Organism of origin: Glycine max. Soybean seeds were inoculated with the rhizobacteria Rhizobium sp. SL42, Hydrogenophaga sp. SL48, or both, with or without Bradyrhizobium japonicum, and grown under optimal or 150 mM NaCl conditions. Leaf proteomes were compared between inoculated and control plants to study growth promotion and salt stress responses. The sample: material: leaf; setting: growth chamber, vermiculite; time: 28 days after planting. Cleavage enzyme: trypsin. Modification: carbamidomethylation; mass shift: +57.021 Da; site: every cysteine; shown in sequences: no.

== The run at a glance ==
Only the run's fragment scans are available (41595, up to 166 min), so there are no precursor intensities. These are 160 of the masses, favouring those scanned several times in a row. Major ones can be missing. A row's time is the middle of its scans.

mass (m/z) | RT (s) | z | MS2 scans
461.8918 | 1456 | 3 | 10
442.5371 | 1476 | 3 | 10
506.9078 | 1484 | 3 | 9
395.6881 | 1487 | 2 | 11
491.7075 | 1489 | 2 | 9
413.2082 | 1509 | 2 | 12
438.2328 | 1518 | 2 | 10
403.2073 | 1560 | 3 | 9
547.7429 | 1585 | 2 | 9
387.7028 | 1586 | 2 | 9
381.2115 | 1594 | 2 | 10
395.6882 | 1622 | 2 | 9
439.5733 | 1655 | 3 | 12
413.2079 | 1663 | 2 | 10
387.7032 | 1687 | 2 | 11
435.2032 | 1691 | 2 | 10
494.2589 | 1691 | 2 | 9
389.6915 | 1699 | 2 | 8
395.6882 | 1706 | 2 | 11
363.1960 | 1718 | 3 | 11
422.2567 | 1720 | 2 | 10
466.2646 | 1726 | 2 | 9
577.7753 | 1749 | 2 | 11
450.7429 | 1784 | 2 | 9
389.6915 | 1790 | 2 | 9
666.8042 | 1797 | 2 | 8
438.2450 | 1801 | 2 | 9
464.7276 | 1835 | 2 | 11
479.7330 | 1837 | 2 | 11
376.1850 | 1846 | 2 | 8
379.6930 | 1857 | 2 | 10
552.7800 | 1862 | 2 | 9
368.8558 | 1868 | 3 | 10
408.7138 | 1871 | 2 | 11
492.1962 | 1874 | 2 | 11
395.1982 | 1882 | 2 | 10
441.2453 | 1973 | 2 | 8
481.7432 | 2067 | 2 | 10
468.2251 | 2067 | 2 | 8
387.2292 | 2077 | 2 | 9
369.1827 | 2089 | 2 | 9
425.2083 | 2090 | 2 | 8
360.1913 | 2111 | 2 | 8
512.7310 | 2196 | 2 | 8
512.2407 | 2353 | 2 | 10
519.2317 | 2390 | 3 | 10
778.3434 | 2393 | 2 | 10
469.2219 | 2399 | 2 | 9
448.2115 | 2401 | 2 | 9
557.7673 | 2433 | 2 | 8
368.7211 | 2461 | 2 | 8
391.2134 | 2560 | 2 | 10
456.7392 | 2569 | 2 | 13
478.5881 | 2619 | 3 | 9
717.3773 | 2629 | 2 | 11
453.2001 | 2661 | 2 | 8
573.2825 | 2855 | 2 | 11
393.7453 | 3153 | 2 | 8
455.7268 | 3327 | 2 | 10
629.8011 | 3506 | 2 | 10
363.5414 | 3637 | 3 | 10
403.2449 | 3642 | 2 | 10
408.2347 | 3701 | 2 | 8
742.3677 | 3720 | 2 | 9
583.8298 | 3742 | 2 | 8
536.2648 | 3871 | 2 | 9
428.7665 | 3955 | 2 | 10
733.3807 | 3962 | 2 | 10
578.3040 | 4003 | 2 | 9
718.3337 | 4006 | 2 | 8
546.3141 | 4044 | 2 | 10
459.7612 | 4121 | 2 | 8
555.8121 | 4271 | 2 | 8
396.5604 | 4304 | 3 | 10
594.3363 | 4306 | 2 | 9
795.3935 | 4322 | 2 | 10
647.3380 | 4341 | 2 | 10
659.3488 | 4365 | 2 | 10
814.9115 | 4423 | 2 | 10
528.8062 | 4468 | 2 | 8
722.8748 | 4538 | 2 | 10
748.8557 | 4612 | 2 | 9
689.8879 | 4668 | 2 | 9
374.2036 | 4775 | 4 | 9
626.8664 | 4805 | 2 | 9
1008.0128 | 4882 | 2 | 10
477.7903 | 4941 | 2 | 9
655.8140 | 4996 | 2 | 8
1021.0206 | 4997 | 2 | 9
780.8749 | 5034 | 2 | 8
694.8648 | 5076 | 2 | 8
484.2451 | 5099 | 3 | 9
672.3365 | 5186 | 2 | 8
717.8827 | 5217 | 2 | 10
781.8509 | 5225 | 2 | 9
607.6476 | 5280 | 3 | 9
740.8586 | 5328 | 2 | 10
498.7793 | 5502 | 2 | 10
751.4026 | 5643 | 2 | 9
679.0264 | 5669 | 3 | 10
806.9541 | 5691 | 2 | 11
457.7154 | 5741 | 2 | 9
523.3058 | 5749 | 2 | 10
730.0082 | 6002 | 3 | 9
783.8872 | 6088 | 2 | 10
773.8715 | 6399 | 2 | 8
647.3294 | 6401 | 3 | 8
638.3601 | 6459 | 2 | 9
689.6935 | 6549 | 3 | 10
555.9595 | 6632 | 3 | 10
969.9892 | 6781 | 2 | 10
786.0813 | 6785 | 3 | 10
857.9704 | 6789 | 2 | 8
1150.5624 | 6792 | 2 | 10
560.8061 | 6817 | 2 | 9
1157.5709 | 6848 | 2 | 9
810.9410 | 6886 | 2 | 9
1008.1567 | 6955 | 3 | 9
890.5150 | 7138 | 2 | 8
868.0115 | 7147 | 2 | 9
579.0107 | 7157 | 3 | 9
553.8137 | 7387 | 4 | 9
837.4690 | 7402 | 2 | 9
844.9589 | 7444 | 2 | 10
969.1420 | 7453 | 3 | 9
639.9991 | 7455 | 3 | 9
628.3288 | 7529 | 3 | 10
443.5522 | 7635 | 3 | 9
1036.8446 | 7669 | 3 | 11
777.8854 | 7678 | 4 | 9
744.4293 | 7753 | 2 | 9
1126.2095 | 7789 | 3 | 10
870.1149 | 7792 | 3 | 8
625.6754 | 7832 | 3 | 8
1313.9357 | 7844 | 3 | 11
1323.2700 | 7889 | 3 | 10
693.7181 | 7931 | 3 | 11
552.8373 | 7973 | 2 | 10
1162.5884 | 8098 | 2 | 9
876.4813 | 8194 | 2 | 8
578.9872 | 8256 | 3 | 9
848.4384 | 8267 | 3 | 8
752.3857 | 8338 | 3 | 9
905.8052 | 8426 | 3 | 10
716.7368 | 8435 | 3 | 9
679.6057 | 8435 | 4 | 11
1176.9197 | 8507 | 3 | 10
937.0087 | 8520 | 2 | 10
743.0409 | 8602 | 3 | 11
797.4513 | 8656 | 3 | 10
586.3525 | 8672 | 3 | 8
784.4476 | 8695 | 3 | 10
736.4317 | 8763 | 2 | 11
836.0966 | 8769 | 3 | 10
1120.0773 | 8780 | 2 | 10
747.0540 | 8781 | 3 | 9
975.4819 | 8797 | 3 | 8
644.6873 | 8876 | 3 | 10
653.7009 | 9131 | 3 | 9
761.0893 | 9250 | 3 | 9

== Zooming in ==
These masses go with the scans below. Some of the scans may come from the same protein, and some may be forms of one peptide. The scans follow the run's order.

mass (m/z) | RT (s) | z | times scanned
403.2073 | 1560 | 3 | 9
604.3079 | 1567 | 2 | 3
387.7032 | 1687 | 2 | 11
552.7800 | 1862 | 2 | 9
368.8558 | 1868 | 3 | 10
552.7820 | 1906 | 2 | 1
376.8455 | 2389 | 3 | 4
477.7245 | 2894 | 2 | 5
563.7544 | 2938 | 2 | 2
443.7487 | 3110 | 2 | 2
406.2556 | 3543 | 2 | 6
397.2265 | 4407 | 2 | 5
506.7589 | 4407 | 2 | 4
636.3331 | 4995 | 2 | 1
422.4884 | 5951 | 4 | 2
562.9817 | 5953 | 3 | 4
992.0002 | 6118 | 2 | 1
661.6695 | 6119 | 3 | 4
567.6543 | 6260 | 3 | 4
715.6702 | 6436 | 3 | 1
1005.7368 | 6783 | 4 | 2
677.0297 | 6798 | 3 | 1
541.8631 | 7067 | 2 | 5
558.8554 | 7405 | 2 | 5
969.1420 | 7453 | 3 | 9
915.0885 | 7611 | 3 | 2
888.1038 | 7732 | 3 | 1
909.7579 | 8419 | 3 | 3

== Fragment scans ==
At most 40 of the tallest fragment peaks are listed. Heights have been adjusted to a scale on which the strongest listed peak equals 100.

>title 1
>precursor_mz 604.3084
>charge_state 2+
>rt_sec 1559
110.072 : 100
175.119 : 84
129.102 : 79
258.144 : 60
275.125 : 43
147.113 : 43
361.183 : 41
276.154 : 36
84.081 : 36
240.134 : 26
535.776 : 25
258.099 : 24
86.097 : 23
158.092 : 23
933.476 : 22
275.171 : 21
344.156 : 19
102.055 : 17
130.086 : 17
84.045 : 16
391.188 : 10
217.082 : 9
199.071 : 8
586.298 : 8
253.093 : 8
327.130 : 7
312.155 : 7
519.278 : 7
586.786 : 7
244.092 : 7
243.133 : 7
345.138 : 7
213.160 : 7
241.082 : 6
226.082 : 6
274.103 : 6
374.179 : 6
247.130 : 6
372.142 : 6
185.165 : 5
Marked peaks:
mz,ion
84.045,Imm-E-H2O
84.081,Imm-K-NH3
102.055,Imm-E
110.072,Imm-H
129.102,y1-H2O
130.086,y1-NH3
147.113,y1
247.130,a2
253.093,internal HD
258.144,y2-H2O
275.125,b2
276.154,y2
372.142,b3-H2O
391.188,y3
519.278,y4
535.776,y9^2
933.476,y8
Peptide candidates:
1. HHDVTVKDEK	0.99
Protein: Glyceraldehyde-3-phosphate dehydrogenase (LOC100781161, I1JXG9)

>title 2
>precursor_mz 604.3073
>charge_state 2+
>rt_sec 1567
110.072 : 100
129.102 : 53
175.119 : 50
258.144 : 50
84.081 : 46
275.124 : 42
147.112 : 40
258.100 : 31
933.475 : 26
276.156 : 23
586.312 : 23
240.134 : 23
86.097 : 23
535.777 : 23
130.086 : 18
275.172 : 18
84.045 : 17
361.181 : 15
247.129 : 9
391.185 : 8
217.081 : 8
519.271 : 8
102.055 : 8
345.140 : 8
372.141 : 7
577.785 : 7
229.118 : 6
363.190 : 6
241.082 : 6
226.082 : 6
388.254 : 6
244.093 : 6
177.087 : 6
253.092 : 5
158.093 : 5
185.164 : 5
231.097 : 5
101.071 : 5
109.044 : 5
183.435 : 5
The same precursor as scan 1 and at about the same time. Recurring here: that scan's b2, y1, y2, y3, y4, y8 and y9^2.
Marked peaks:
mz,ion
84.045,Imm-E-H2O
84.081,Imm-K-NH3
102.055,Imm-E
110.072,Imm-H
129.102,y1-H2O
130.086,y1-NH3
147.112,y1
247.129,a2
253.092,internal HD
258.144,y2-H2O
275.124,b2
276.156,y2
372.141,b3-H2O
391.185,y3
519.271,y4
535.777,y9^2
933.475,y8
Peptide candidates:
1. HHDVTVKDEK	0.99
Protein: Glyceraldehyde-3-phosphate dehydrogenase (LOC100781161, I1JXG9)

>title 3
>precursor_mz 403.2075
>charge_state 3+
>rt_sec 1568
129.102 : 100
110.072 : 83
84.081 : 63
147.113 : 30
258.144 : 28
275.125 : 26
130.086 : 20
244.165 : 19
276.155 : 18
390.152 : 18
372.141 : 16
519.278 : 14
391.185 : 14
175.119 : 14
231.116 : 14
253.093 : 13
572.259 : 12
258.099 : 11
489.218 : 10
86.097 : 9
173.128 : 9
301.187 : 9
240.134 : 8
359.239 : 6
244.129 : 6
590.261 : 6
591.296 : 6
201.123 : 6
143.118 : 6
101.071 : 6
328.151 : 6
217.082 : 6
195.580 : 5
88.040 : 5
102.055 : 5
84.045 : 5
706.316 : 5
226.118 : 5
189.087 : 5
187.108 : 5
Same neutral mass as scan 2, at another charge and at about the same time. Recurring here: that scan's b2, y1, y2, y3 and y4.
Marked peaks:
mz,ion
84.045,Imm-E-H2O
84.081,Imm-K-NH3
88.040,Imm-D
102.055,Imm-E
110.072,Imm-H
129.102,y1-H2O
130.086,y1-NH3
147.113,y1
173.128,internal VT-CO
195.580,b3^2
201.123,internal VT
244.129,internal KD
253.093,internal HD
258.144,y2-H2O
275.125,b2
276.155,y2
372.141,b3-H2O
390.152,b3
391.185,y3
489.218,b4
519.278,y4
572.259,b5-H2O
Peptide candidates:
1. HHDVTVKDEK	0.99
Protein: Glyceraldehyde-3-phosphate dehydrogenase (LOC100781161, I1JXG9)

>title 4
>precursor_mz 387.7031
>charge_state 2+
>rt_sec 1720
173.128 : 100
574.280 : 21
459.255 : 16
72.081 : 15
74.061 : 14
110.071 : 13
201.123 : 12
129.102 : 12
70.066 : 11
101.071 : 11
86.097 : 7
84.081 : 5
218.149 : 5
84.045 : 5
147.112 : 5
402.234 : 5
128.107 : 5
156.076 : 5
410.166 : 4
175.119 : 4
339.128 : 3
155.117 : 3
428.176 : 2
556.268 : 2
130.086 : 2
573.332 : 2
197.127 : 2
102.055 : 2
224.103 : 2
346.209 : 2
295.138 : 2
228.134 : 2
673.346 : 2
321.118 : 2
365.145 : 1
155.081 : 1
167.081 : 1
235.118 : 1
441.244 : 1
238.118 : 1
Marked peaks:
mz,ion
70.066,Imm-P
72.081,Imm-V
74.061,a1
84.081,Imm-K-NH3
129.102,y1-H2O
130.086,y1-NH3
147.112,y1
155.081,internal GP
173.128,a2
201.123,b2
218.149,y2
402.234,y4
441.244,y5-H2O
459.255,y5
556.268,y6-H2O
574.280,y6
673.346,y7
Peptide candidates:
1. TVDGPSAK	0.99
Protein: Glyceraldehyde-3-phosphate dehydrogenase (LOC100781161, I1JXG9)

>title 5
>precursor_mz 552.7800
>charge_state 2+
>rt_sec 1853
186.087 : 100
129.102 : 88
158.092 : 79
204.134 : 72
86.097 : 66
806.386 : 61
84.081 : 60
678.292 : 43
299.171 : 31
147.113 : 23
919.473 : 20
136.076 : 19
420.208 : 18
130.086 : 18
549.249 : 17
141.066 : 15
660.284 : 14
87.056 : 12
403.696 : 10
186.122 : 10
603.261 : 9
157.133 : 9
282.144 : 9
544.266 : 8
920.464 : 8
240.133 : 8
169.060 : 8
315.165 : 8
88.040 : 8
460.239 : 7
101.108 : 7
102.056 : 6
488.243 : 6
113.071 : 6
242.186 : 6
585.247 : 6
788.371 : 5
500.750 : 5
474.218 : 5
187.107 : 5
Marked peaks:
mz,ion
84.081,Imm-K-NH3
86.097,Imm-L/I
87.056,a1
101.108,Imm-K
102.056,Imm-E
129.102,y1-H2O
130.086,y1-NH3
147.113,y1
158.092,a2
169.060,b2-NH3
186.087,b2
186.122,y2-H2O
187.107,y2-NH3
204.134,y2
242.186,internal IK
282.144,b3-NH3
299.171,b3
315.165,y3-H2O
403.696,y7^2
420.208,y4
460.239,y8^2
474.218,internal KEES
544.266,parent-NH3^2
549.249,y5
660.284,y6-H2O
678.292,y6
788.371,y7-H2O
806.386,y7
919.473,y8
Peptide candidates:
1. NAIKEESEGK	0.99
Protein: Glyceraldehyde-3-phosphate dehydrogenase (LOC100781161, I1JXG9)

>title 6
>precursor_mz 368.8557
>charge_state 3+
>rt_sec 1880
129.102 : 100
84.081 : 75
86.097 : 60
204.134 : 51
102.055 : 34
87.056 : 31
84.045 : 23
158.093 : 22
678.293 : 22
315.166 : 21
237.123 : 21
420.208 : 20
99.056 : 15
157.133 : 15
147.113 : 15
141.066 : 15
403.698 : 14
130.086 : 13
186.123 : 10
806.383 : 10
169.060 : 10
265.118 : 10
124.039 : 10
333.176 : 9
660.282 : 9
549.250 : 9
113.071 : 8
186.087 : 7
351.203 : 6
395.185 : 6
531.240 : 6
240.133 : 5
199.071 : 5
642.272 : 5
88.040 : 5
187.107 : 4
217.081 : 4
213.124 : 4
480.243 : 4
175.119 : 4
Same neutral mass as scan 5, at another charge and at about the same time. Recurring here: that scan's b2, y1, y2, y4, y5, y6, y7 and y7^2.
Marked peaks:
mz,ion
84.045,Imm-E-H2O
84.081,Imm-K-NH3
86.097,Imm-L/I
87.056,a1
102.055,Imm-E
129.102,y1-H2O
130.086,y1-NH3
147.113,y1
158.093,a2
169.060,b2-NH3
186.087,b2
186.123,y2-H2O
187.107,y2-NH3
199.071,internal ES-H2O
204.134,y2
217.081,internal ES
315.166,y3-H2O
333.176,y3
395.185,y7-NH3^2
403.698,y7^2
420.208,y4
531.240,y5-H2O
549.250,y5
660.282,y6-H2O
678.293,y6
806.383,y7
Peptide candidates:
1. NAIKEESEGK	0.99
Protein: Glyceraldehyde-3-phosphate dehydrogenase (LOC100781161, I1JXG9)

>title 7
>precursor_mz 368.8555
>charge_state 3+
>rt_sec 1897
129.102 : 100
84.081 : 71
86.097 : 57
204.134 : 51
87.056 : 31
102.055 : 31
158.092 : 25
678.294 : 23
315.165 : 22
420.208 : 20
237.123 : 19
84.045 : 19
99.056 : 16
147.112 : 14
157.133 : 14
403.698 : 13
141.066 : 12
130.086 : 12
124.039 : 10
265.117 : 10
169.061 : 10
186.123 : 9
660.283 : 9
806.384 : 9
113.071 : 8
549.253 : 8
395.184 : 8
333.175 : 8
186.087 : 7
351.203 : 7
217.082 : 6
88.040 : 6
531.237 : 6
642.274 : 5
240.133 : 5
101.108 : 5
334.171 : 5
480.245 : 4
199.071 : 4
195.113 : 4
Same precursor as scan 6 and at about the same time. The peaks in common include that scan's y1, y2, y3, y4, y5, y6, y7 and y7^2.
Marked peaks:
mz,ion
84.045,Imm-E-H2O
84.081,Imm-K-NH3
86.097,Imm-L/I
87.056,a1
101.108,Imm-K
102.055,Imm-E
129.102,y1-H2O
130.086,y1-NH3
147.112,y1
158.092,a2
169.061,b2-NH3
186.087,b2
186.123,y2-H2O
199.071,internal ES-H2O
204.134,y2
217.082,internal ES
315.165,y3-H2O
333.175,y3
334.171,b6-H2O^2
395.184,y7-NH3^2
403.698,y7^2
420.208,y4
531.237,y5-H2O
549.253,y5
660.283,y6-H2O
678.294,y6
806.384,y7
Peptide candidates:
1. NAIKEESEGK	0.99
Protein: Glyceraldehyde-3-phosphate dehydrogenase (LOC100781161, I1JXG9)

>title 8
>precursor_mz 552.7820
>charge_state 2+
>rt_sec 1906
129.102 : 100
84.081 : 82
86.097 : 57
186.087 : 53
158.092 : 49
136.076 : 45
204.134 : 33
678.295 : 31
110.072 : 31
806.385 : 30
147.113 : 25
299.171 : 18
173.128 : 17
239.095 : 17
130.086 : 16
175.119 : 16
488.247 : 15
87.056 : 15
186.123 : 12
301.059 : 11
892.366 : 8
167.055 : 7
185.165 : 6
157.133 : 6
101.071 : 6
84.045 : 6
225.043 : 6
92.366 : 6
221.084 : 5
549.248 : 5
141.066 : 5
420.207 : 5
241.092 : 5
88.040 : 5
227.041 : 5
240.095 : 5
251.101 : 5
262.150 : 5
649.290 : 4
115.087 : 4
Same precursor as scan 5. Shared peaks include that scan's b2, b3, y1, y2, y4, y5, y6 and y7.
Marked peaks:
mz,ion
84.045,Imm-E-H2O
84.081,Imm-K-NH3
86.097,Imm-L/I
87.056,a1
129.102,y1-H2O
130.086,y1-NH3
147.113,y1
158.092,a2
186.087,b2
186.123,y2-H2O
204.134,y2
299.171,b3
420.207,y4
549.248,y5
678.295,y6
806.385,y7
Peptide candidates:
1. NAIKEESEGK	0.99
Protein: Glyceraldehyde-3-phosphate dehydrogenase (LOC100781161, I1JXG9)

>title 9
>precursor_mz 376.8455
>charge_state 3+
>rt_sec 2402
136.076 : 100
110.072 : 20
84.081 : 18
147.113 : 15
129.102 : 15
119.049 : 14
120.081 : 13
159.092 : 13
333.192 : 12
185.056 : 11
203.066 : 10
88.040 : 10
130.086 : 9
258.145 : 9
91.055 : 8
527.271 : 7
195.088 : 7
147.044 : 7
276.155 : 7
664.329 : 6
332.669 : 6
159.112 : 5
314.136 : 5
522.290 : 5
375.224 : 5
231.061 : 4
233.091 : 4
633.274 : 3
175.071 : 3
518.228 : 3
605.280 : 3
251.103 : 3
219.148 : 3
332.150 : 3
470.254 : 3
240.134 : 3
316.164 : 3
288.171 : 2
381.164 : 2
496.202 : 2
Marked peaks:
mz,ion
84.081,Imm-K-NH3
88.040,Imm-D
110.072,Imm-H
129.102,y1-H2O
130.086,y1-NH3
136.076,Imm-Y
147.113,y1
159.092,Imm-W
175.071,internal DS-CO
185.056,internal DS-H2O
195.088,internal HG
203.066,internal DS
251.103,a2
316.164,y2-NH3
332.669,y5^2
333.192,y2
381.164,internal GHW
470.254,y3
518.228,internal HGHW
527.271,y4
664.329,y5
Peptide candidates:
1. YDSVHGHWK	0.98
Protein: Glyceraldehyde-3-phosphate dehydrogenase (LOC100781161, I1JXG9)

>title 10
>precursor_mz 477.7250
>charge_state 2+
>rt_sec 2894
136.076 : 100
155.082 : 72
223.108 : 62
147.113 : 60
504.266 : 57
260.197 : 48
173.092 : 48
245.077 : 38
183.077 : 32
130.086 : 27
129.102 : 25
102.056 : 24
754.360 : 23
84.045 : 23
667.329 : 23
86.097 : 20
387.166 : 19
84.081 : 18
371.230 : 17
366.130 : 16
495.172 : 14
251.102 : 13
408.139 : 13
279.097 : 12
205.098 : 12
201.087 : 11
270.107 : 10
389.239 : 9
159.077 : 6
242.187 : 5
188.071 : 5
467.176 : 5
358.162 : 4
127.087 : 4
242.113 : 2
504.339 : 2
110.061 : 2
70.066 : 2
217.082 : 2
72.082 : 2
Marked peaks:
mz,ion
84.045,Imm-E-H2O
84.081,Imm-K-NH3
86.097,Imm-L/I
102.056,a1
129.102,y1-H2O
130.086,y1-NH3
136.076,Imm-Y
147.113,y1
159.077,internal AS
173.092,a2
183.077,b2-H2O
201.087,b2
217.082,internal DE-CO
223.108,internal SY-CO
242.187,y2-H2O
245.077,internal DE
251.102,internal SY
260.197,y2
270.107,b3-H2O
279.097,internal YD
358.162,internal DEI
366.130,internal SYD
371.230,y3-H2O
389.239,y3
408.139,internal YDE
495.172,internal SYDE
504.266,y4
667.329,y5
754.360,y6
Peptide candidates:
1. EASYDEIK	0.99
Protein: Glyceraldehyde-3-phosphate dehydrogenase (LOC100781161, I1JXG9)

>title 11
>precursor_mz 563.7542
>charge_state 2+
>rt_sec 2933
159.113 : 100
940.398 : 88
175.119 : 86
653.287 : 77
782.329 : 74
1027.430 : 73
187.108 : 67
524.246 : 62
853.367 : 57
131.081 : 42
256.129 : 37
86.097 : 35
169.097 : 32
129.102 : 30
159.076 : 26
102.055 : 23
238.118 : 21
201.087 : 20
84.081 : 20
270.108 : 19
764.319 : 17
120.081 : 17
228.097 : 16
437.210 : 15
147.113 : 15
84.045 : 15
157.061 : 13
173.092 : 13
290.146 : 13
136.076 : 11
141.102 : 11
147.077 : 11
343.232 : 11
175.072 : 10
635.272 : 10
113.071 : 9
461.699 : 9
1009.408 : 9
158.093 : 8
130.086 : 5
Marked peaks:
mz,ion
84.045,Imm-E-H2O
102.055,Imm-E
120.081,Imm-F
131.081,internal SA-CO
147.077,internal SS-CO
157.061,internal SS-H2O
158.093,y1-NH3
159.076,internal SA
159.113,a2
169.097,b2-H2O
173.092,internal AE-CO
175.072,internal SS
175.119,y1
187.108,b2
201.087,internal AE
256.129,b3-H2O
290.146,y2
437.210,y3
461.699,y8-H2O^2
524.246,y4
635.272,y5-H2O
653.287,y5
764.319,y6-H2O
782.329,y6
853.367,y7
940.398,y8
1027.430,y9
Peptide candidates:
1. VSSAEESFDR	0.99
Protein: Coatomer subunit epsilon (COPE2, C6TGT0)

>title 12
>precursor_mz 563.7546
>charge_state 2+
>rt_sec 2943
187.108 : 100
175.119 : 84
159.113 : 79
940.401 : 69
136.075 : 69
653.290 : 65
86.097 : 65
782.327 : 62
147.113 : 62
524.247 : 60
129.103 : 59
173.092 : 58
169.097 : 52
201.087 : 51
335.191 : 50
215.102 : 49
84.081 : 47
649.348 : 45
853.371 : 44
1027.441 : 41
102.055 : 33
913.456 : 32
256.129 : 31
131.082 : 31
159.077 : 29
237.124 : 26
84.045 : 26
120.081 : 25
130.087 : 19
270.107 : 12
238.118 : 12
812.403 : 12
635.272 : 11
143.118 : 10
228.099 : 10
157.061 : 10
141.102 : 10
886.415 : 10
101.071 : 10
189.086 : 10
Same precursor as scan 11 and at about the same time. The peaks in common include that scan's b2, y1, y4, y5, y6, y7, y8 and y9.
Marked peaks:
mz,ion
84.045,Imm-E-H2O
102.055,Imm-E
120.081,Imm-F
131.082,internal SA-CO
159.077,internal SA
159.113,a2
169.097,b2-H2O
173.092,internal AE-CO
175.119,y1
187.108,b2
201.087,internal AE
256.129,b3-H2O
524.247,y4
653.290,y5
782.327,y6
853.371,y7
940.401,y8
1027.441,y9
Peptide candidates:
1. VSSAEESFDR	0.99
Protein: Coatomer subunit epsilon (COPE2, C6TGT0)

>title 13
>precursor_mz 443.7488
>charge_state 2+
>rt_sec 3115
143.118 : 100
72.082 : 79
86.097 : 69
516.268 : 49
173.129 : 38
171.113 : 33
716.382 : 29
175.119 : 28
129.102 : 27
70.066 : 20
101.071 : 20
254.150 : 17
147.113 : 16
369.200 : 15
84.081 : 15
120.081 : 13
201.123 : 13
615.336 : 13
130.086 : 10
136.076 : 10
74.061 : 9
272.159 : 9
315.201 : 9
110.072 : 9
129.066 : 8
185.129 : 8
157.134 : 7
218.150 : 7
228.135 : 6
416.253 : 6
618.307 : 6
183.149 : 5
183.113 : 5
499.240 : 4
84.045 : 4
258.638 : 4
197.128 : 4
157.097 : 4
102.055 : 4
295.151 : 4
Marked peaks:
mz,ion
72.082,Imm-V
74.061,Imm-T
110.072,Imm-H
120.081,Imm-F
143.118,a2
171.113,b2
173.129,internal VT-CO
175.119,y1
183.113,internal VT-H2O
201.123,internal VT
254.150,b3-H2O
258.638,y4^2
272.159,b3
295.151,y2-NH3
369.200,y3
499.240,y4-NH3
516.268,y4
615.336,y5
716.382,y6
Peptide candidates:
1. AVTVFGHR	0.99
Protein: a variant or close relative of Glyceraldehyde-3-phosphate dehydrogenase (LOC100781161, I1JXG9)

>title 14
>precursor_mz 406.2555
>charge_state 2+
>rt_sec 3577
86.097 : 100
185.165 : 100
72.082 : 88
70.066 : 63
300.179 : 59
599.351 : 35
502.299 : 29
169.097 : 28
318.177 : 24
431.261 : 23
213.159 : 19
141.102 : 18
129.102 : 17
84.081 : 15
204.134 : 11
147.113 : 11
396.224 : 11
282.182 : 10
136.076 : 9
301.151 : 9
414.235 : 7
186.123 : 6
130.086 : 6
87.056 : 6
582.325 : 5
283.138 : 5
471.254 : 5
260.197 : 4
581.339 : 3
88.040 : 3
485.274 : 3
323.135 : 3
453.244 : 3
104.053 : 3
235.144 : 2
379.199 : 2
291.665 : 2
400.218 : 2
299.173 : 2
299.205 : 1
Marked peaks:
mz,ion
70.066,Imm-P
72.082,Imm-V
84.081,Imm-K-NH3
86.097,Imm-L/I
87.056,Imm-N
129.102,y1-H2O
130.086,y1-NH3
141.102,internal PA-CO
147.113,y1
169.097,internal PA
185.165,a2
186.123,y2-H2O
204.134,y2
213.159,b2
282.182,internal LPA
291.665,y6-NH3^2
299.173,internal ALN
300.179,y6^2
301.151,y3-NH3
318.177,y3
396.224,internal PALN
414.235,y4-NH3
431.261,y4
453.244,internal PALNG
485.274,y5-NH3
502.299,y5
582.325,y6-NH3
599.351,y6
Peptide candidates:
1. VLPALNGK	0.99
Protein: Glyceraldehyde-3-phosphate dehydrogenase (LOC100781161, I1JXG9)

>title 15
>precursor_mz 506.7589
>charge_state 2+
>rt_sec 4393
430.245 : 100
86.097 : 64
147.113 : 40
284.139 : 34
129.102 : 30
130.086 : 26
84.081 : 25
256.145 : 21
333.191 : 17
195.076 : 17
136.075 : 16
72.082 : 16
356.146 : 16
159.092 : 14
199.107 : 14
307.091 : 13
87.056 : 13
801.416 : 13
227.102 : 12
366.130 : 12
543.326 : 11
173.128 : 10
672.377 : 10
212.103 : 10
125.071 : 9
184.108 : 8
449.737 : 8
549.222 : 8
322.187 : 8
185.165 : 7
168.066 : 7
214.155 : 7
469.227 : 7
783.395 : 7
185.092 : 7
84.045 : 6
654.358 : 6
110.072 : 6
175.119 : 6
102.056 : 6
Marked peaks:
mz,ion
84.045,Imm-E-H2O
84.081,Imm-K-NH3
86.097,Imm-L/I
87.056,a1
102.056,Imm-E
129.102,y1-H2O
130.086,y1-NH3
147.113,y1
159.092,Imm-W
184.108,a2
195.076,b2-NH3
199.107,internal PE-CO
212.103,b2
227.102,internal PE
256.145,internal PW-CO
284.139,internal PW
333.191,y2
356.146,internal PEE
430.245,y3
449.737,y7^2
469.227,internal PEEI
543.326,y4
654.358,y5-H2O
672.377,y5
783.395,y6-H2O
801.416,y6
Peptide candidates:
1. NPEEIPWK	0.99
Protein: a variant or close relative of Glyceraldehyde-3-phosphate dehydrogenase (LOC100781161, I1JXG9)

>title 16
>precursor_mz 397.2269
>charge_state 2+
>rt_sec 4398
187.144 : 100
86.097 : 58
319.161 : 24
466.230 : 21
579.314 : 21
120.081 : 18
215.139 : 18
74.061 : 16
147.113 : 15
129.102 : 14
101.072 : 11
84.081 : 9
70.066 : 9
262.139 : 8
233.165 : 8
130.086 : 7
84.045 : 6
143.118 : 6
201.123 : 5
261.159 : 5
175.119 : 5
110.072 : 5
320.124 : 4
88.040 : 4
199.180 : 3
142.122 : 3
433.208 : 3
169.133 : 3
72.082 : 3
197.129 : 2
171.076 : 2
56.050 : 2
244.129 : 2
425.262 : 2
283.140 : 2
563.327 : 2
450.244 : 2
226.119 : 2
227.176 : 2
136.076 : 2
Marked peaks:
mz,ion
74.061,a1
84.081,Imm-K-NH3
86.097,Imm-L/I
88.040,Imm-D
120.081,Imm-F
129.102,y1-H2O
130.086,y1-NH3
147.113,y1
187.144,a2
197.129,b2-H2O
199.180,internal LL-CO
215.139,b2
227.176,internal LL
233.165,internal LF-CO
244.129,y2-H2O
261.159,internal LF
262.139,y2
319.161,y3
320.124,internal FGD
433.208,internal LFGD
466.230,y4
579.314,y5
Peptide candidates:
1. TLLFGDK	0.99
Protein: Glyceraldehyde-3-phosphate dehydrogenase (LOC100781161, I1JXG9)

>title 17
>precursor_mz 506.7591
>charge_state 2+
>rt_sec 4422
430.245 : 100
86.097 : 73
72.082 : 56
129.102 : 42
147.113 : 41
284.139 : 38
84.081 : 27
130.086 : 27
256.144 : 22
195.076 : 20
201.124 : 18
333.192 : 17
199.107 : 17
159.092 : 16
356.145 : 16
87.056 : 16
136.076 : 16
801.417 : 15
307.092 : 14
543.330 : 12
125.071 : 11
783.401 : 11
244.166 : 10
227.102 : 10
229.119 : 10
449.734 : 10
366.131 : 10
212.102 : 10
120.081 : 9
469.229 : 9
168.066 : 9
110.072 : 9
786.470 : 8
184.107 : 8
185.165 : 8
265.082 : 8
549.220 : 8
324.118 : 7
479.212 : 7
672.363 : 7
Same precursor as scan 15 and at about the same time. Recurring here: scan 15's b2, y1, y2, y3, y4, y5, y6 and y7^2.
Marked peaks:
mz,ion
84.081,Imm-K-NH3
86.097,Imm-L/I
87.056,a1
129.102,y1-H2O
130.086,y1-NH3
147.113,y1
159.092,Imm-W
184.107,a2
195.076,b2-NH3
199.107,internal PE-CO
212.102,b2
227.102,internal PE
256.144,internal PW-CO
284.139,internal PW
324.118,b3-NH3
333.192,y2
356.145,internal PEE
430.245,y3
449.734,y7^2
469.229,internal PEEI
543.330,y4
672.363,y5
783.401,y6-H2O
801.417,y6
Peptide candidates:
1. NPEEIPWK	0.99
Protein: a variant or close relative of Glyceraldehyde-3-phosphate dehydrogenase (LOC100781161, I1JXG9)

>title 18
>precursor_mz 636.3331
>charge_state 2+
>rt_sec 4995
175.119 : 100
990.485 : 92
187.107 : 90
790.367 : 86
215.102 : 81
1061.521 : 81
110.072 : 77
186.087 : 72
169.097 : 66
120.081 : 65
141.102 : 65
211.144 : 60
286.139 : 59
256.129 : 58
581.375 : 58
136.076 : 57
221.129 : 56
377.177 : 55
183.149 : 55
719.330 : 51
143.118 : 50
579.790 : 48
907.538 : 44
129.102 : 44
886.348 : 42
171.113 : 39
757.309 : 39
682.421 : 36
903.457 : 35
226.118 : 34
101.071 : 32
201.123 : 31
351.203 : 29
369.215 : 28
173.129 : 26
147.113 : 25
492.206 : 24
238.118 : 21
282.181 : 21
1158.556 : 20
Marked peaks:
mz,ion
175.119,y1
183.149,a2
211.144,b2
238.118,internal PAS-H2O
256.129,internal PAS
282.181,b3
351.203,b4-H2O
369.215,b4
377.177,y3
492.206,y4
579.790,y11^2
719.330,y6
790.367,y7
903.457,y8
990.485,y9
1061.521,y10
Peptide candidates:
1. LPASLANLDSDR	0.99
Protein: Leucine-rich repeat protein (LOC100783399, C6FF63)

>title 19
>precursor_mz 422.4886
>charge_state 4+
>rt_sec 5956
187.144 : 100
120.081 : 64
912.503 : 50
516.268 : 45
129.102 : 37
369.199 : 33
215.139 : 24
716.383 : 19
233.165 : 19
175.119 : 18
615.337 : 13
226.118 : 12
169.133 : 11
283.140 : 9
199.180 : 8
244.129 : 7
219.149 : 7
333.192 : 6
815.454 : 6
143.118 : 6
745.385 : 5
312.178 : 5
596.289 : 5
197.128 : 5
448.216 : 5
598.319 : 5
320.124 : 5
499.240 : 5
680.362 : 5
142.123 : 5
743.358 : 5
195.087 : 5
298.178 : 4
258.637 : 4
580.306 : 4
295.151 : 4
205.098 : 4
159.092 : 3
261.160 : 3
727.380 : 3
Marked peaks:
mz,ion
120.081,Imm-F
175.119,y1
187.144,a2
195.087,internal GH
197.128,b2-H2O
205.098,internal FG
215.139,b2
233.165,internal LF-CO
244.129,internal DK
258.637,y4^2
261.160,internal LF
295.151,y2-NH3
298.178,internal PVT
312.178,y2
320.124,internal FGD
369.199,y3
448.216,internal FGDK
499.240,y4-NH3
516.268,y4
615.337,y5
680.362,y12^2
716.383,y6
815.454,y7
912.503,y8
Peptide candidates:
1. TLLFGDKPVTVFGHR	0.99
Protein: Glyceraldehyde-3-phosphate dehydrogenase (LOC100781161, I1JXG9)

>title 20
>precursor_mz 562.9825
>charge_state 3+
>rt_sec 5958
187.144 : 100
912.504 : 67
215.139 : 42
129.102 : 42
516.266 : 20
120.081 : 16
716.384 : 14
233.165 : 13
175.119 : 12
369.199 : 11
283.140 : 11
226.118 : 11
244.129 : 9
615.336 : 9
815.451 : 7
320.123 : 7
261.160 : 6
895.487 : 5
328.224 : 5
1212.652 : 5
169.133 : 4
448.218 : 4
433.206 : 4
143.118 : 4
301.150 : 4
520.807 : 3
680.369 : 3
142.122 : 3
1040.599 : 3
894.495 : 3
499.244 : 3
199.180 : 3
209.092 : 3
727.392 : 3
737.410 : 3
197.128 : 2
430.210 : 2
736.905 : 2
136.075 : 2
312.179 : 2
Same neutral mass as scan 19, at another charge and at about the same time. Shared peaks include that scan's y1, y2, y3, y4, y5, y6, y7 and y8.
Marked peaks:
mz,ion
120.081,Imm-F
175.119,y1
187.144,a2
197.128,b2-H2O
215.139,b2
233.165,internal LF-CO
244.129,internal DK
261.160,internal LF
301.150,internal GDK
312.179,y2
320.123,internal FGD
328.224,b3
369.199,y3
433.206,internal LFGD
448.218,internal FGDK
499.244,y4-NH3
516.266,y4
520.807,y9^2
615.336,y5
716.384,y6
736.905,y13^2
737.410,y13^2 13C
815.451,y7
894.495,y8-H2O
912.504,y8
1040.599,y9
1212.652,y11
Peptide candidates:
1. TLLFGDKPVTVFGHR	0.99
Protein: Glyceraldehyde-3-phosphate dehydrogenase (LOC100781161, I1JXG9)

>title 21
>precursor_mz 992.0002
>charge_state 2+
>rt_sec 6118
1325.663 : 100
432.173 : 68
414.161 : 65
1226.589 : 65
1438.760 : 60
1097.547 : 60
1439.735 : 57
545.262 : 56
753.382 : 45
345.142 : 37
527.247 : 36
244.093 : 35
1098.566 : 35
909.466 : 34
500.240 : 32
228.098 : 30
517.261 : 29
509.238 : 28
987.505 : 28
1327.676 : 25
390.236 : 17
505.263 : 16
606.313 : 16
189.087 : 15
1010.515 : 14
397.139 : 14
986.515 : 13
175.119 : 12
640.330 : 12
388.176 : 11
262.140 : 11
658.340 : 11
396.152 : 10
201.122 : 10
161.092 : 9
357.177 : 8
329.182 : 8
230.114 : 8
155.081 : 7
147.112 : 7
Marked peaks:
mz,ion
147.112,y1
161.092,a2
189.087,b2
228.098,b3-H2O
230.114,internal TGA
244.093,internal GAD
262.140,y2
345.142,internal TGAD
357.177,internal GADI
390.236,y3
414.161,b5-H2O
432.173,b5
505.263,y4
517.261,a6
527.247,b6-H2O
545.262,b6
606.313,y5
640.330,b7-H2O
658.340,b7
753.382,y6
909.466,y8
1010.515,y9
1097.547,y10
1226.589,y11
1325.663,y12
1438.760,y13
Peptide candidates:
1. STGADIIVESTGVFTDKDK	0.99
Protein: Glyceraldehyde-3-phosphate dehydrogenase (LOC100781161, I1JXG9)

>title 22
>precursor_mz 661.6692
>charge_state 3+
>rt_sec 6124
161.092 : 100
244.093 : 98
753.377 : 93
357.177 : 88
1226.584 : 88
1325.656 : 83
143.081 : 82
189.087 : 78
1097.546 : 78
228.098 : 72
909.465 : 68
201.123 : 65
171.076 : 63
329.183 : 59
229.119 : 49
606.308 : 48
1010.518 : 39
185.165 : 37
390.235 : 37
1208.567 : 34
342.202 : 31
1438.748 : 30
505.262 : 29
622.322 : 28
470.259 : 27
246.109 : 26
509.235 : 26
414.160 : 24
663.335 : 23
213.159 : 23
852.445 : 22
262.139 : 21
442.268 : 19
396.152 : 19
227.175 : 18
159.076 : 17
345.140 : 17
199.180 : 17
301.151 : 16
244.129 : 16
Same neutral mass as scan 21, in a different charge state and at about the same time. Recurring here: scan 21's y5, y6, y8, y9, y10, y11, y12 and y13.
Marked peaks:
mz,ion
159.076,internal TG
161.092,a2
171.076,b2-H2O
185.165,internal IV-CO
189.087,b2
199.180,internal II-CO
201.123,internal DI-CO
213.159,internal IV
227.175,internal II
228.098,b3-H2O
229.119,internal DI
244.093,internal GAD
244.129,y2-H2O
246.109,b3
262.139,y2
342.202,internal DII
345.140,internal TGAD
357.177,internal GADI
390.235,y3
414.160,b5-H2O
505.262,y4
606.308,y5
663.335,y12^2
753.377,y6
852.445,y7
909.465,y8
1010.518,y9
1097.546,y10
1208.567,y11-H2O
1226.584,y11
1325.656,y12
1438.748,y13
Peptide candidates:
1. STGADIIVESTGVFTDKDK	0.99
Protein: Glyceraldehyde-3-phosphate dehydrogenase (LOC100781161, I1JXG9)

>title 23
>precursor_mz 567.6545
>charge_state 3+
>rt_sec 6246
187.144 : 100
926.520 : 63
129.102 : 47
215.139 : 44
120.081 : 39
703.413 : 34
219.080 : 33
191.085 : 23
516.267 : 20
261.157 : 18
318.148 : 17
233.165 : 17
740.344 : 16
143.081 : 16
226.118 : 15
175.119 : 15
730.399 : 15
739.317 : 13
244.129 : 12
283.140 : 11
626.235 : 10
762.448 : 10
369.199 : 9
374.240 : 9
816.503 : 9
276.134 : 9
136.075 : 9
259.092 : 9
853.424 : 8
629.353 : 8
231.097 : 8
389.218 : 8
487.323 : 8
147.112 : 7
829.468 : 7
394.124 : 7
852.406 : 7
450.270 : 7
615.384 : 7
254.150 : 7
Marked peaks:
mz,ion
120.081,Imm-F
175.119,y1
187.144,a2
215.139,b2
244.129,internal DK
369.199,y3
516.267,y4
629.353,y5
730.399,y6
829.468,y7
926.520,y8
Peptide candidates:
1. TLLFGDKPVTIFGHR	0.99
Protein: a variant or close relative of Glyceraldehyde-3-phosphate dehydrogenase (LOC100781161, I1JXG9)

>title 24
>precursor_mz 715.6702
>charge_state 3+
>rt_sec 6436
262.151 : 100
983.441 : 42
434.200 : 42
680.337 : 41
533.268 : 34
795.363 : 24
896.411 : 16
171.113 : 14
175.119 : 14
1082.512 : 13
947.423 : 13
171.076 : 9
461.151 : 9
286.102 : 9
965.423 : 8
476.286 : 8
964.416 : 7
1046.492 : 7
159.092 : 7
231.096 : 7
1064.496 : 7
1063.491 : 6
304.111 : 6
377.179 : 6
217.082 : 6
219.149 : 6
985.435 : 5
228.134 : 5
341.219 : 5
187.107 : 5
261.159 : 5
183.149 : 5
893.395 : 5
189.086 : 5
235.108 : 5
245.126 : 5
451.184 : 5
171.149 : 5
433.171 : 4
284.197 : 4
Marked peaks:
mz,ion
171.076,internal ST-H2O
171.113,b2
175.119,y1
187.107,internal VS
189.086,internal ST
217.082,internal TD
231.096,internal TE
245.126,y2-NH3
262.151,y2
284.197,b3
341.219,b4
377.179,y3
434.200,y4
451.184,internal GYTE
461.151,internal TEDD
533.268,y5
680.337,y6
795.363,y7
896.411,y8
965.423,y9-H2O
983.441,y9
1063.491,b10
1064.496,y10-H2O
1082.512,y10
Peptide candidates:
1. GILGYTEDDVVSTDFVGDSR	0.99
Protein: Glyceraldehyde-3-phosphate dehydrogenase (LOC100781161, I1JXG9)

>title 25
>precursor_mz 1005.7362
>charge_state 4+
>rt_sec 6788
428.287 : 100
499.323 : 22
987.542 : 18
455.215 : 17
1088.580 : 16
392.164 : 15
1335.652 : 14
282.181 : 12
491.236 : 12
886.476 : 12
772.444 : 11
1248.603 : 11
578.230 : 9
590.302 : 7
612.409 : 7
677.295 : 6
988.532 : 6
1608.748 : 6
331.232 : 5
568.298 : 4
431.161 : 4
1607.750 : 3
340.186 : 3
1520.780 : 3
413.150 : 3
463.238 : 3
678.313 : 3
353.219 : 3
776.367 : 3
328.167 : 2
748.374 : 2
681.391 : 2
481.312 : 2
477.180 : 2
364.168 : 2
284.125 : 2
Marked peaks:
mz,ion
282.181,internal LAP
284.125,b3
331.232,y3
340.186,internal PEL
353.219,internal APLA
392.164,internal PM[Oxidation]F
413.150,b4-H2O
428.287,y4
431.161,b4
455.215,internal PELD
477.180,internal CTTN
491.236,internal PM[Oxidation]FV
499.323,y5
568.298,internal PELDI
578.230,b5
590.302,internal PM[Oxidation]FVV
612.409,y6
677.295,b6
748.374,a7
772.444,y7
776.367,b7
886.476,y8
987.542,y9
1088.580,y10
1248.603,y11
1335.652,y12
1607.750,y15
Peptide candidates:
1. DAPM[Oxidation]FVVGVNEHEYKPELDIISNASCTTNCLAPLAK	0.90
Protein: Glyceraldehyde-3-phosphate dehydrogenase (LOC100781161, I1JXG9)

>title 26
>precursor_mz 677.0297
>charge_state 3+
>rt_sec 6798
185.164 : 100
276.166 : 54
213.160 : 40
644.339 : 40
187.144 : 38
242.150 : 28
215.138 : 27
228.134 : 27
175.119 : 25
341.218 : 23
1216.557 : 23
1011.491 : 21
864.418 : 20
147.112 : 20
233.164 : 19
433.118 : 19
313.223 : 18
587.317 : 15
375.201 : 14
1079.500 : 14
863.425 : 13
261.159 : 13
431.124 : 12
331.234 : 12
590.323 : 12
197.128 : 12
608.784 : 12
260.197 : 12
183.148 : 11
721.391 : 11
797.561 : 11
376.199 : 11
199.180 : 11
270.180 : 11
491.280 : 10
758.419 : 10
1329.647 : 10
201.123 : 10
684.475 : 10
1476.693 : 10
Marked peaks:
mz,ion
147.112,y1
185.164,a2
213.160,b2
228.134,internal VAG
242.150,internal AGL
260.197,y2
270.180,internal GLV
313.223,y3-H2O
331.234,y3
341.218,b4
608.784,y10^2
721.391,y6
1079.500,y9
1216.557,y10
1329.647,y11
Peptide candidates:
1. LVAGLVFLHENDFNEALK	0.99
Protein: Coatomer subunit epsilon (COPE2, C6TGT0)

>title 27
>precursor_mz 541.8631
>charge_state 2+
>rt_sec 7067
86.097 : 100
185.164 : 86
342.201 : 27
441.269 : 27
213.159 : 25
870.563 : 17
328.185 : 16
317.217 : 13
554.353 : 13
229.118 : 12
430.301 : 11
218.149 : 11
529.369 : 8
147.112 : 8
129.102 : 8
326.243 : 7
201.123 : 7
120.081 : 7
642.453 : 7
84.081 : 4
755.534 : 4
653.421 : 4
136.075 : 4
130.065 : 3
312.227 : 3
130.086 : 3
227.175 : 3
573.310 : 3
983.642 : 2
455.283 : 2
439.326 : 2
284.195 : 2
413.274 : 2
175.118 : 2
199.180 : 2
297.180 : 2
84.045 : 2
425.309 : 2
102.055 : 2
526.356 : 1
Marked peaks:
mz,ion
84.081,Imm-K-NH3
86.097,Imm-L/I
129.102,y1-H2O
130.086,y1-NH3
147.112,y1
185.164,a2
199.180,internal LL-CO
201.123,y2-NH3
213.159,b2
218.149,y2
227.175,internal LL
229.118,internal ID
284.195,internal IVA
312.227,internal VIV
317.217,y3
326.243,internal LLV
328.185,b3
342.201,internal IDL
413.274,y4-NH3
425.309,internal LVIV
430.301,y4
439.326,internal LLVI
441.269,b4
455.283,internal IDLL
526.356,a5
529.369,y5
554.353,b5
642.453,y6
653.421,b6
755.534,y7
870.563,y8
983.642,y9
Peptide candidates:
1. VIDLLVIVAK	0.99
Protein: a variant or close relative of Glyceraldehyde-3-phosphate dehydrogenase (LOC100781161, I1JXG9)

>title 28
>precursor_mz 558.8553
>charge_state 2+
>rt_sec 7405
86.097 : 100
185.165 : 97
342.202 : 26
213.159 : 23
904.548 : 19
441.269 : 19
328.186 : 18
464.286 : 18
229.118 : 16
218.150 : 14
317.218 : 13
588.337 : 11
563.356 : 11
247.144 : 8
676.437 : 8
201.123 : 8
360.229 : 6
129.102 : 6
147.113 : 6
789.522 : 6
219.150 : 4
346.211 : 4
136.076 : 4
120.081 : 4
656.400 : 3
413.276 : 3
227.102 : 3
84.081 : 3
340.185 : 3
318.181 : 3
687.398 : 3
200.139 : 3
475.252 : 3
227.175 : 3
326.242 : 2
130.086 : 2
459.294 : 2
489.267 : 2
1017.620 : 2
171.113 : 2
Marked peaks:
mz,ion
84.081,Imm-K-NH3
86.097,Imm-L/I
120.081,Imm-F
129.102,y1-H2O
130.086,y1-NH3
147.113,y1
171.113,internal VA
185.165,a2
200.139,y2-H2O
201.123,y2-NH3
213.159,b2
218.150,y2
219.150,internal VF-CO
227.175,internal LL
229.118,internal ID
247.144,internal VF
317.218,y3
318.181,internal FVA
326.242,internal LLV
328.186,b3
342.202,internal IDL
346.211,internal VFV
360.229,internal LVF
413.276,a4
441.269,b4
459.294,internal LVFV
464.286,y4
563.356,y5
676.437,y6
789.522,y7
904.548,y8
Peptide candidates:
1. VIDLLVFVAK	0.99
Protein: Glyceraldehyde-3-phosphate dehydrogenase (LOC100781161, I1JXG9)

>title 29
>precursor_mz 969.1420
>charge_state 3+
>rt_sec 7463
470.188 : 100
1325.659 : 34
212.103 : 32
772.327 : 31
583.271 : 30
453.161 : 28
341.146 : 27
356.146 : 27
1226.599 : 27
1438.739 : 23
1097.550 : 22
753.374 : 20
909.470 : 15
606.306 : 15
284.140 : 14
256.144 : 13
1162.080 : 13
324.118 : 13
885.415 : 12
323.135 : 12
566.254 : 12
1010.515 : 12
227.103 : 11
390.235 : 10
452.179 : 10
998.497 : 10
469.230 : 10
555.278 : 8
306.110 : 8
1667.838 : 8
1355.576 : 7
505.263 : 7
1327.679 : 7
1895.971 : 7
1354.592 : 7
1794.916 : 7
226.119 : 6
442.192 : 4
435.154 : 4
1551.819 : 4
Against scan 21, this peptide measures about 922.42 Da heavier. Shared peaks include that scan's y5, y6, y8, y9, y10, y11, y12 and y13. Moved by the same mass: scan 21's b5 to 1354.592 (b13 here).
Marked peaks:
mz,ion
212.103,b2
227.103,internal PE
256.144,internal PW-CO
284.140,internal PW
323.135,b3-H2O
324.118,b3-NH3
341.146,b3
356.146,internal PEE
390.235,y3
442.192,a4
452.179,b4-H2O
453.161,b4-NH3
469.230,internal PEEI
470.188,b4
505.263,y4
555.278,a5
566.254,b5-NH3
583.271,b5
606.306,y5
753.374,y6
909.470,y8
1010.515,y9
1097.550,y10
1162.080,y22^2
1226.599,y11
1325.659,y12
1354.592,b13
1438.739,y13
1551.819,y14
1794.916,y17
1895.971,y18
Peptide candidates:
1. NPEEIPWGSTGADIIVESTGVFTDKDK	0.99
Protein: Glyceraldehyde-3-phosphate dehydrogenase (LOC100781161, I1JXG9)

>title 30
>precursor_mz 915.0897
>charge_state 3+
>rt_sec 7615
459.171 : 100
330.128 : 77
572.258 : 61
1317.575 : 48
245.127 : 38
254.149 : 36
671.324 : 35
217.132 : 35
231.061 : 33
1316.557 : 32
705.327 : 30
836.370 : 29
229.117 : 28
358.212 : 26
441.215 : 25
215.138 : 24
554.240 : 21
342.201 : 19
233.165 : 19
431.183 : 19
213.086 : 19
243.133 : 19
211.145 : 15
Marked peaks:
mz,ion
213.086,internal DP
215.138,internal IT
217.132,internal PF-CO
229.117,internal VE
231.061,b2
243.133,internal EL
245.127,internal PF
330.128,b3
342.201,internal VEL
358.212,internal PFI
441.215,y3
459.171,b4
554.240,b5-H2O
572.258,b5
671.324,b6
705.327,y5
836.370,y6
1316.557,y10
Peptide candidates:
1. DDVELVAVNDPFITTDYMTYM[Oxidation]FK	0.90
Protein: Glyceraldehyde-3-phosphate dehydrogenase (LOC100781161, I1JXG9)

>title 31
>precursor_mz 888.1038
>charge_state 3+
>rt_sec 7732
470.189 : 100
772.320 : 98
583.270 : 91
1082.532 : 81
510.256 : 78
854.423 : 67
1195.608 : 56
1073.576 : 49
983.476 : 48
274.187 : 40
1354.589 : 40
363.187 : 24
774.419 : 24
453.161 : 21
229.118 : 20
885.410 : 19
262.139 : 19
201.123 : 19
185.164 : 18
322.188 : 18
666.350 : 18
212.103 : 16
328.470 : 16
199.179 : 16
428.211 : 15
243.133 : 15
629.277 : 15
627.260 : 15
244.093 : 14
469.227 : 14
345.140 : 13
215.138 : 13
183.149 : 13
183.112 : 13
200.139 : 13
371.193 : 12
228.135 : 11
Compared with scan 29, this peptide measures about 243.11 Da lighter. The peaks in common include scan 29's b2, b4, b5 and b13. Moved by the same mass: that scan's y5 to 363.187 (y3 here), y6 to 510.256 (y4 here), y8 to 666.350 (y6 here), y10 to 854.423 (y8 here), y11 to 983.476 (y9 here).
Marked peaks:
mz,ion
201.123,internal DI-CO
212.103,b2
215.138,internal EI-CO
229.118,internal DI
243.133,internal EI
244.093,internal GAD
262.139,y2
345.140,internal TGAD
363.187,y3
453.161,b4-NH3
469.227,internal PEEI
470.189,b4
510.256,y4
583.270,b5
666.350,y6
854.423,y8
983.476,y9
1082.532,y10
1195.608,y11
1354.589,b13
Peptide candidates:
1. NPEEIPWGSTGADIIVESTGVFTDK	0.99
Protein: Glyceraldehyde-3-phosphate dehydrogenase (LOC100781161, I1JXG9)

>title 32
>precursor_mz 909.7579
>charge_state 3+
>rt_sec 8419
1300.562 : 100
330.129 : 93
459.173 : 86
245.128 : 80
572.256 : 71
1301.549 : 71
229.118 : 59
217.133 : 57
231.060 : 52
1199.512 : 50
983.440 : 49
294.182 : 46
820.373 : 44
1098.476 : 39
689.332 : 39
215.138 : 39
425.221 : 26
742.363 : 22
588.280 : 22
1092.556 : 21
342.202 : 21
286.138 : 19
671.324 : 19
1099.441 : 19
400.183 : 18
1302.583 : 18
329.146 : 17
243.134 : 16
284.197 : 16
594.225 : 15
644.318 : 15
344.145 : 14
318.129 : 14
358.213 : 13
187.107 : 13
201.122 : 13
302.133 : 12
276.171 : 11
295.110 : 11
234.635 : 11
Compared with scan 30, this peptide measures about 16.00 Da lighter. The peaks in common include that scan's b2, b3, b4, b5 and b6. Moved by the same mass: that scan's y3 to 425.221, y5 to 689.332, y6 to 820.373, y10 to 1300.562.
Marked peaks:
mz,ion
201.122,internal VE-CO
215.138,internal IT
217.133,internal PF-CO
229.118,internal VE
231.060,b2
243.134,internal EL
245.128,internal PF
276.171,y2-H2O
284.197,internal LVA
286.138,y4-NH3^2
294.182,y2
295.110,internal YM
302.133,a3
318.129,internal TTD
329.146,internal VND
330.129,b3
342.202,internal VEL
344.145,internal DVE
358.213,internal PFI
400.183,internal AVND
425.221,y3
459.173,b4
572.256,b5
588.280,y4
671.324,b6
689.332,y5
742.363,b7
820.373,y6
983.440,y7
1098.476,y8
1199.512,y9
1300.562,y10
Peptide candidates:
1. DDVELVAVNDPFITTDYMTYMFK	0.99
Protein: Glyceraldehyde-3-phosphate dehydrogenase (LOC100781161, I1JXG9)

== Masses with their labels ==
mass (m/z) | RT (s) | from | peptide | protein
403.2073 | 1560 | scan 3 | HHDVTVKDEK | Glyceraldehyde-3-phosphate dehydrogenase (I1JXG9)
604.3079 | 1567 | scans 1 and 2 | HHDVTVKDEK | Glyceraldehyde-3-phosphate dehydrogenase (I1JXG9)
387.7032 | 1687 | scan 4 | TVDGPSAK | Glyceraldehyde-3-phosphate dehydrogenase (I1JXG9)
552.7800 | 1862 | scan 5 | NAIKEESEGK | Glyceraldehyde-3-phosphate dehydrogenase (I1JXG9)
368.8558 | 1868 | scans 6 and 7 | NAIKEESEGK | Glyceraldehyde-3-phosphate dehydrogenase (I1JXG9)
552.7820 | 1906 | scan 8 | NAIKEESEGK | Glyceraldehyde-3-phosphate dehydrogenase (I1JXG9)
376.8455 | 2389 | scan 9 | YDSVHGHWK | Glyceraldehyde-3-phosphate dehydrogenase (I1JXG9)
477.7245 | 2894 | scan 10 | EASYDEIK | Glyceraldehyde-3-phosphate dehydrogenase (I1JXG9)
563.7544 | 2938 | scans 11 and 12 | VSSAEESFDR | COPE2
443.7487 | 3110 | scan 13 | AVTVFGHR | a variant or close relative of Glyceraldehyde-3-phosphate dehydrogenase (I1JXG9)
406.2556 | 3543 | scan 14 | VLPALNGK | Glyceraldehyde-3-phosphate dehydrogenase (I1JXG9)
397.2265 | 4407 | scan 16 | TLLFGDK | Glyceraldehyde-3-phosphate dehydrogenase (I1JXG9)
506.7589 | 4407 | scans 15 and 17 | NPEEIPWK | a variant or close relative of Glyceraldehyde-3-phosphate dehydrogenase (I1JXG9)
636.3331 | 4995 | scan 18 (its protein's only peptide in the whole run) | LPASLANLDSDR | Leucine-rich repeat protein (C6FF63) (rests on one peptide)
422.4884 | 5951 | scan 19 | TLLFGDKPVTVFGHR | Glyceraldehyde-3-phosphate dehydrogenase (I1JXG9)
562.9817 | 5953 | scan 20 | TLLFGDKPVTVFGHR | Glyceraldehyde-3-phosphate dehydrogenase (I1JXG9)
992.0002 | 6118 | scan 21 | STGADIIVESTGVFTDKDK | Glyceraldehyde-3-phosphate dehydrogenase (I1JXG9)
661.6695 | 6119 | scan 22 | STGADIIVESTGVFTDKDK | Glyceraldehyde-3-phosphate dehydrogenase (I1JXG9)
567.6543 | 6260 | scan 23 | TLLFGDKPVTIFGHR | a variant or close relative of Glyceraldehyde-3-phosphate dehydrogenase (I1JXG9)
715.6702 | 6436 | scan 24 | GILGYTEDDVVSTDFVGDSR | Glyceraldehyde-3-phosphate dehydrogenase (I1JXG9)
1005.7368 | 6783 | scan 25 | DAPM[Oxidation]FVVGVNEHEYKPELDIISNASCTTNCLAPLAK | Glyceraldehyde-3-phosphate dehydrogenase (I1JXG9)
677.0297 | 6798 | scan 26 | LVAGLVFLHENDFNEALK | COPE2
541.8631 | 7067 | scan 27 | VIDLLVIVAK | a variant or close relative of Glyceraldehyde-3-phosphate dehydrogenase (I1JXG9)
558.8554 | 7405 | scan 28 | VIDLLVFVAK | Glyceraldehyde-3-phosphate dehydrogenase (I1JXG9)
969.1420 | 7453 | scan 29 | NPEEIPWGSTGADIIVESTGVFTDKDK | Glyceraldehyde-3-phosphate dehydrogenase (I1JXG9)
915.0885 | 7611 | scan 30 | DDVELVAVNDPFITTDYMTYM[Oxidation]FK | Glyceraldehyde-3-phosphate dehydrogenase (I1JXG9)
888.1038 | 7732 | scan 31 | NPEEIPWGSTGADIIVESTGVFTDK | Glyceraldehyde-3-phosphate dehydrogenase (I1JXG9)
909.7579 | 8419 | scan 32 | DDVELVAVNDPFITTDYMTYMFK | Glyceraldehyde-3-phosphate dehydrogenase (I1JXG9)

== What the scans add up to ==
- Scans 1, 2, 3, 4, 5, 6, 7, 8, 9, 10, 13, 14, 15, 16, 17, 19, 20, 21, 22, 23, 24, 25, 27, 28, 29, 30, 31 and 32: 19 peptides of Glyceraldehyde-3-phosphate dehydrogenase (LOC100781161, I1JXG9) or of its close relatives.
- Scans 11, 12 and 26: 2 peptides of Coatomer subunit epsilon (COPE2, C6TGT0). These scans cover residues 108-125 and 274-283 of its 290 residues.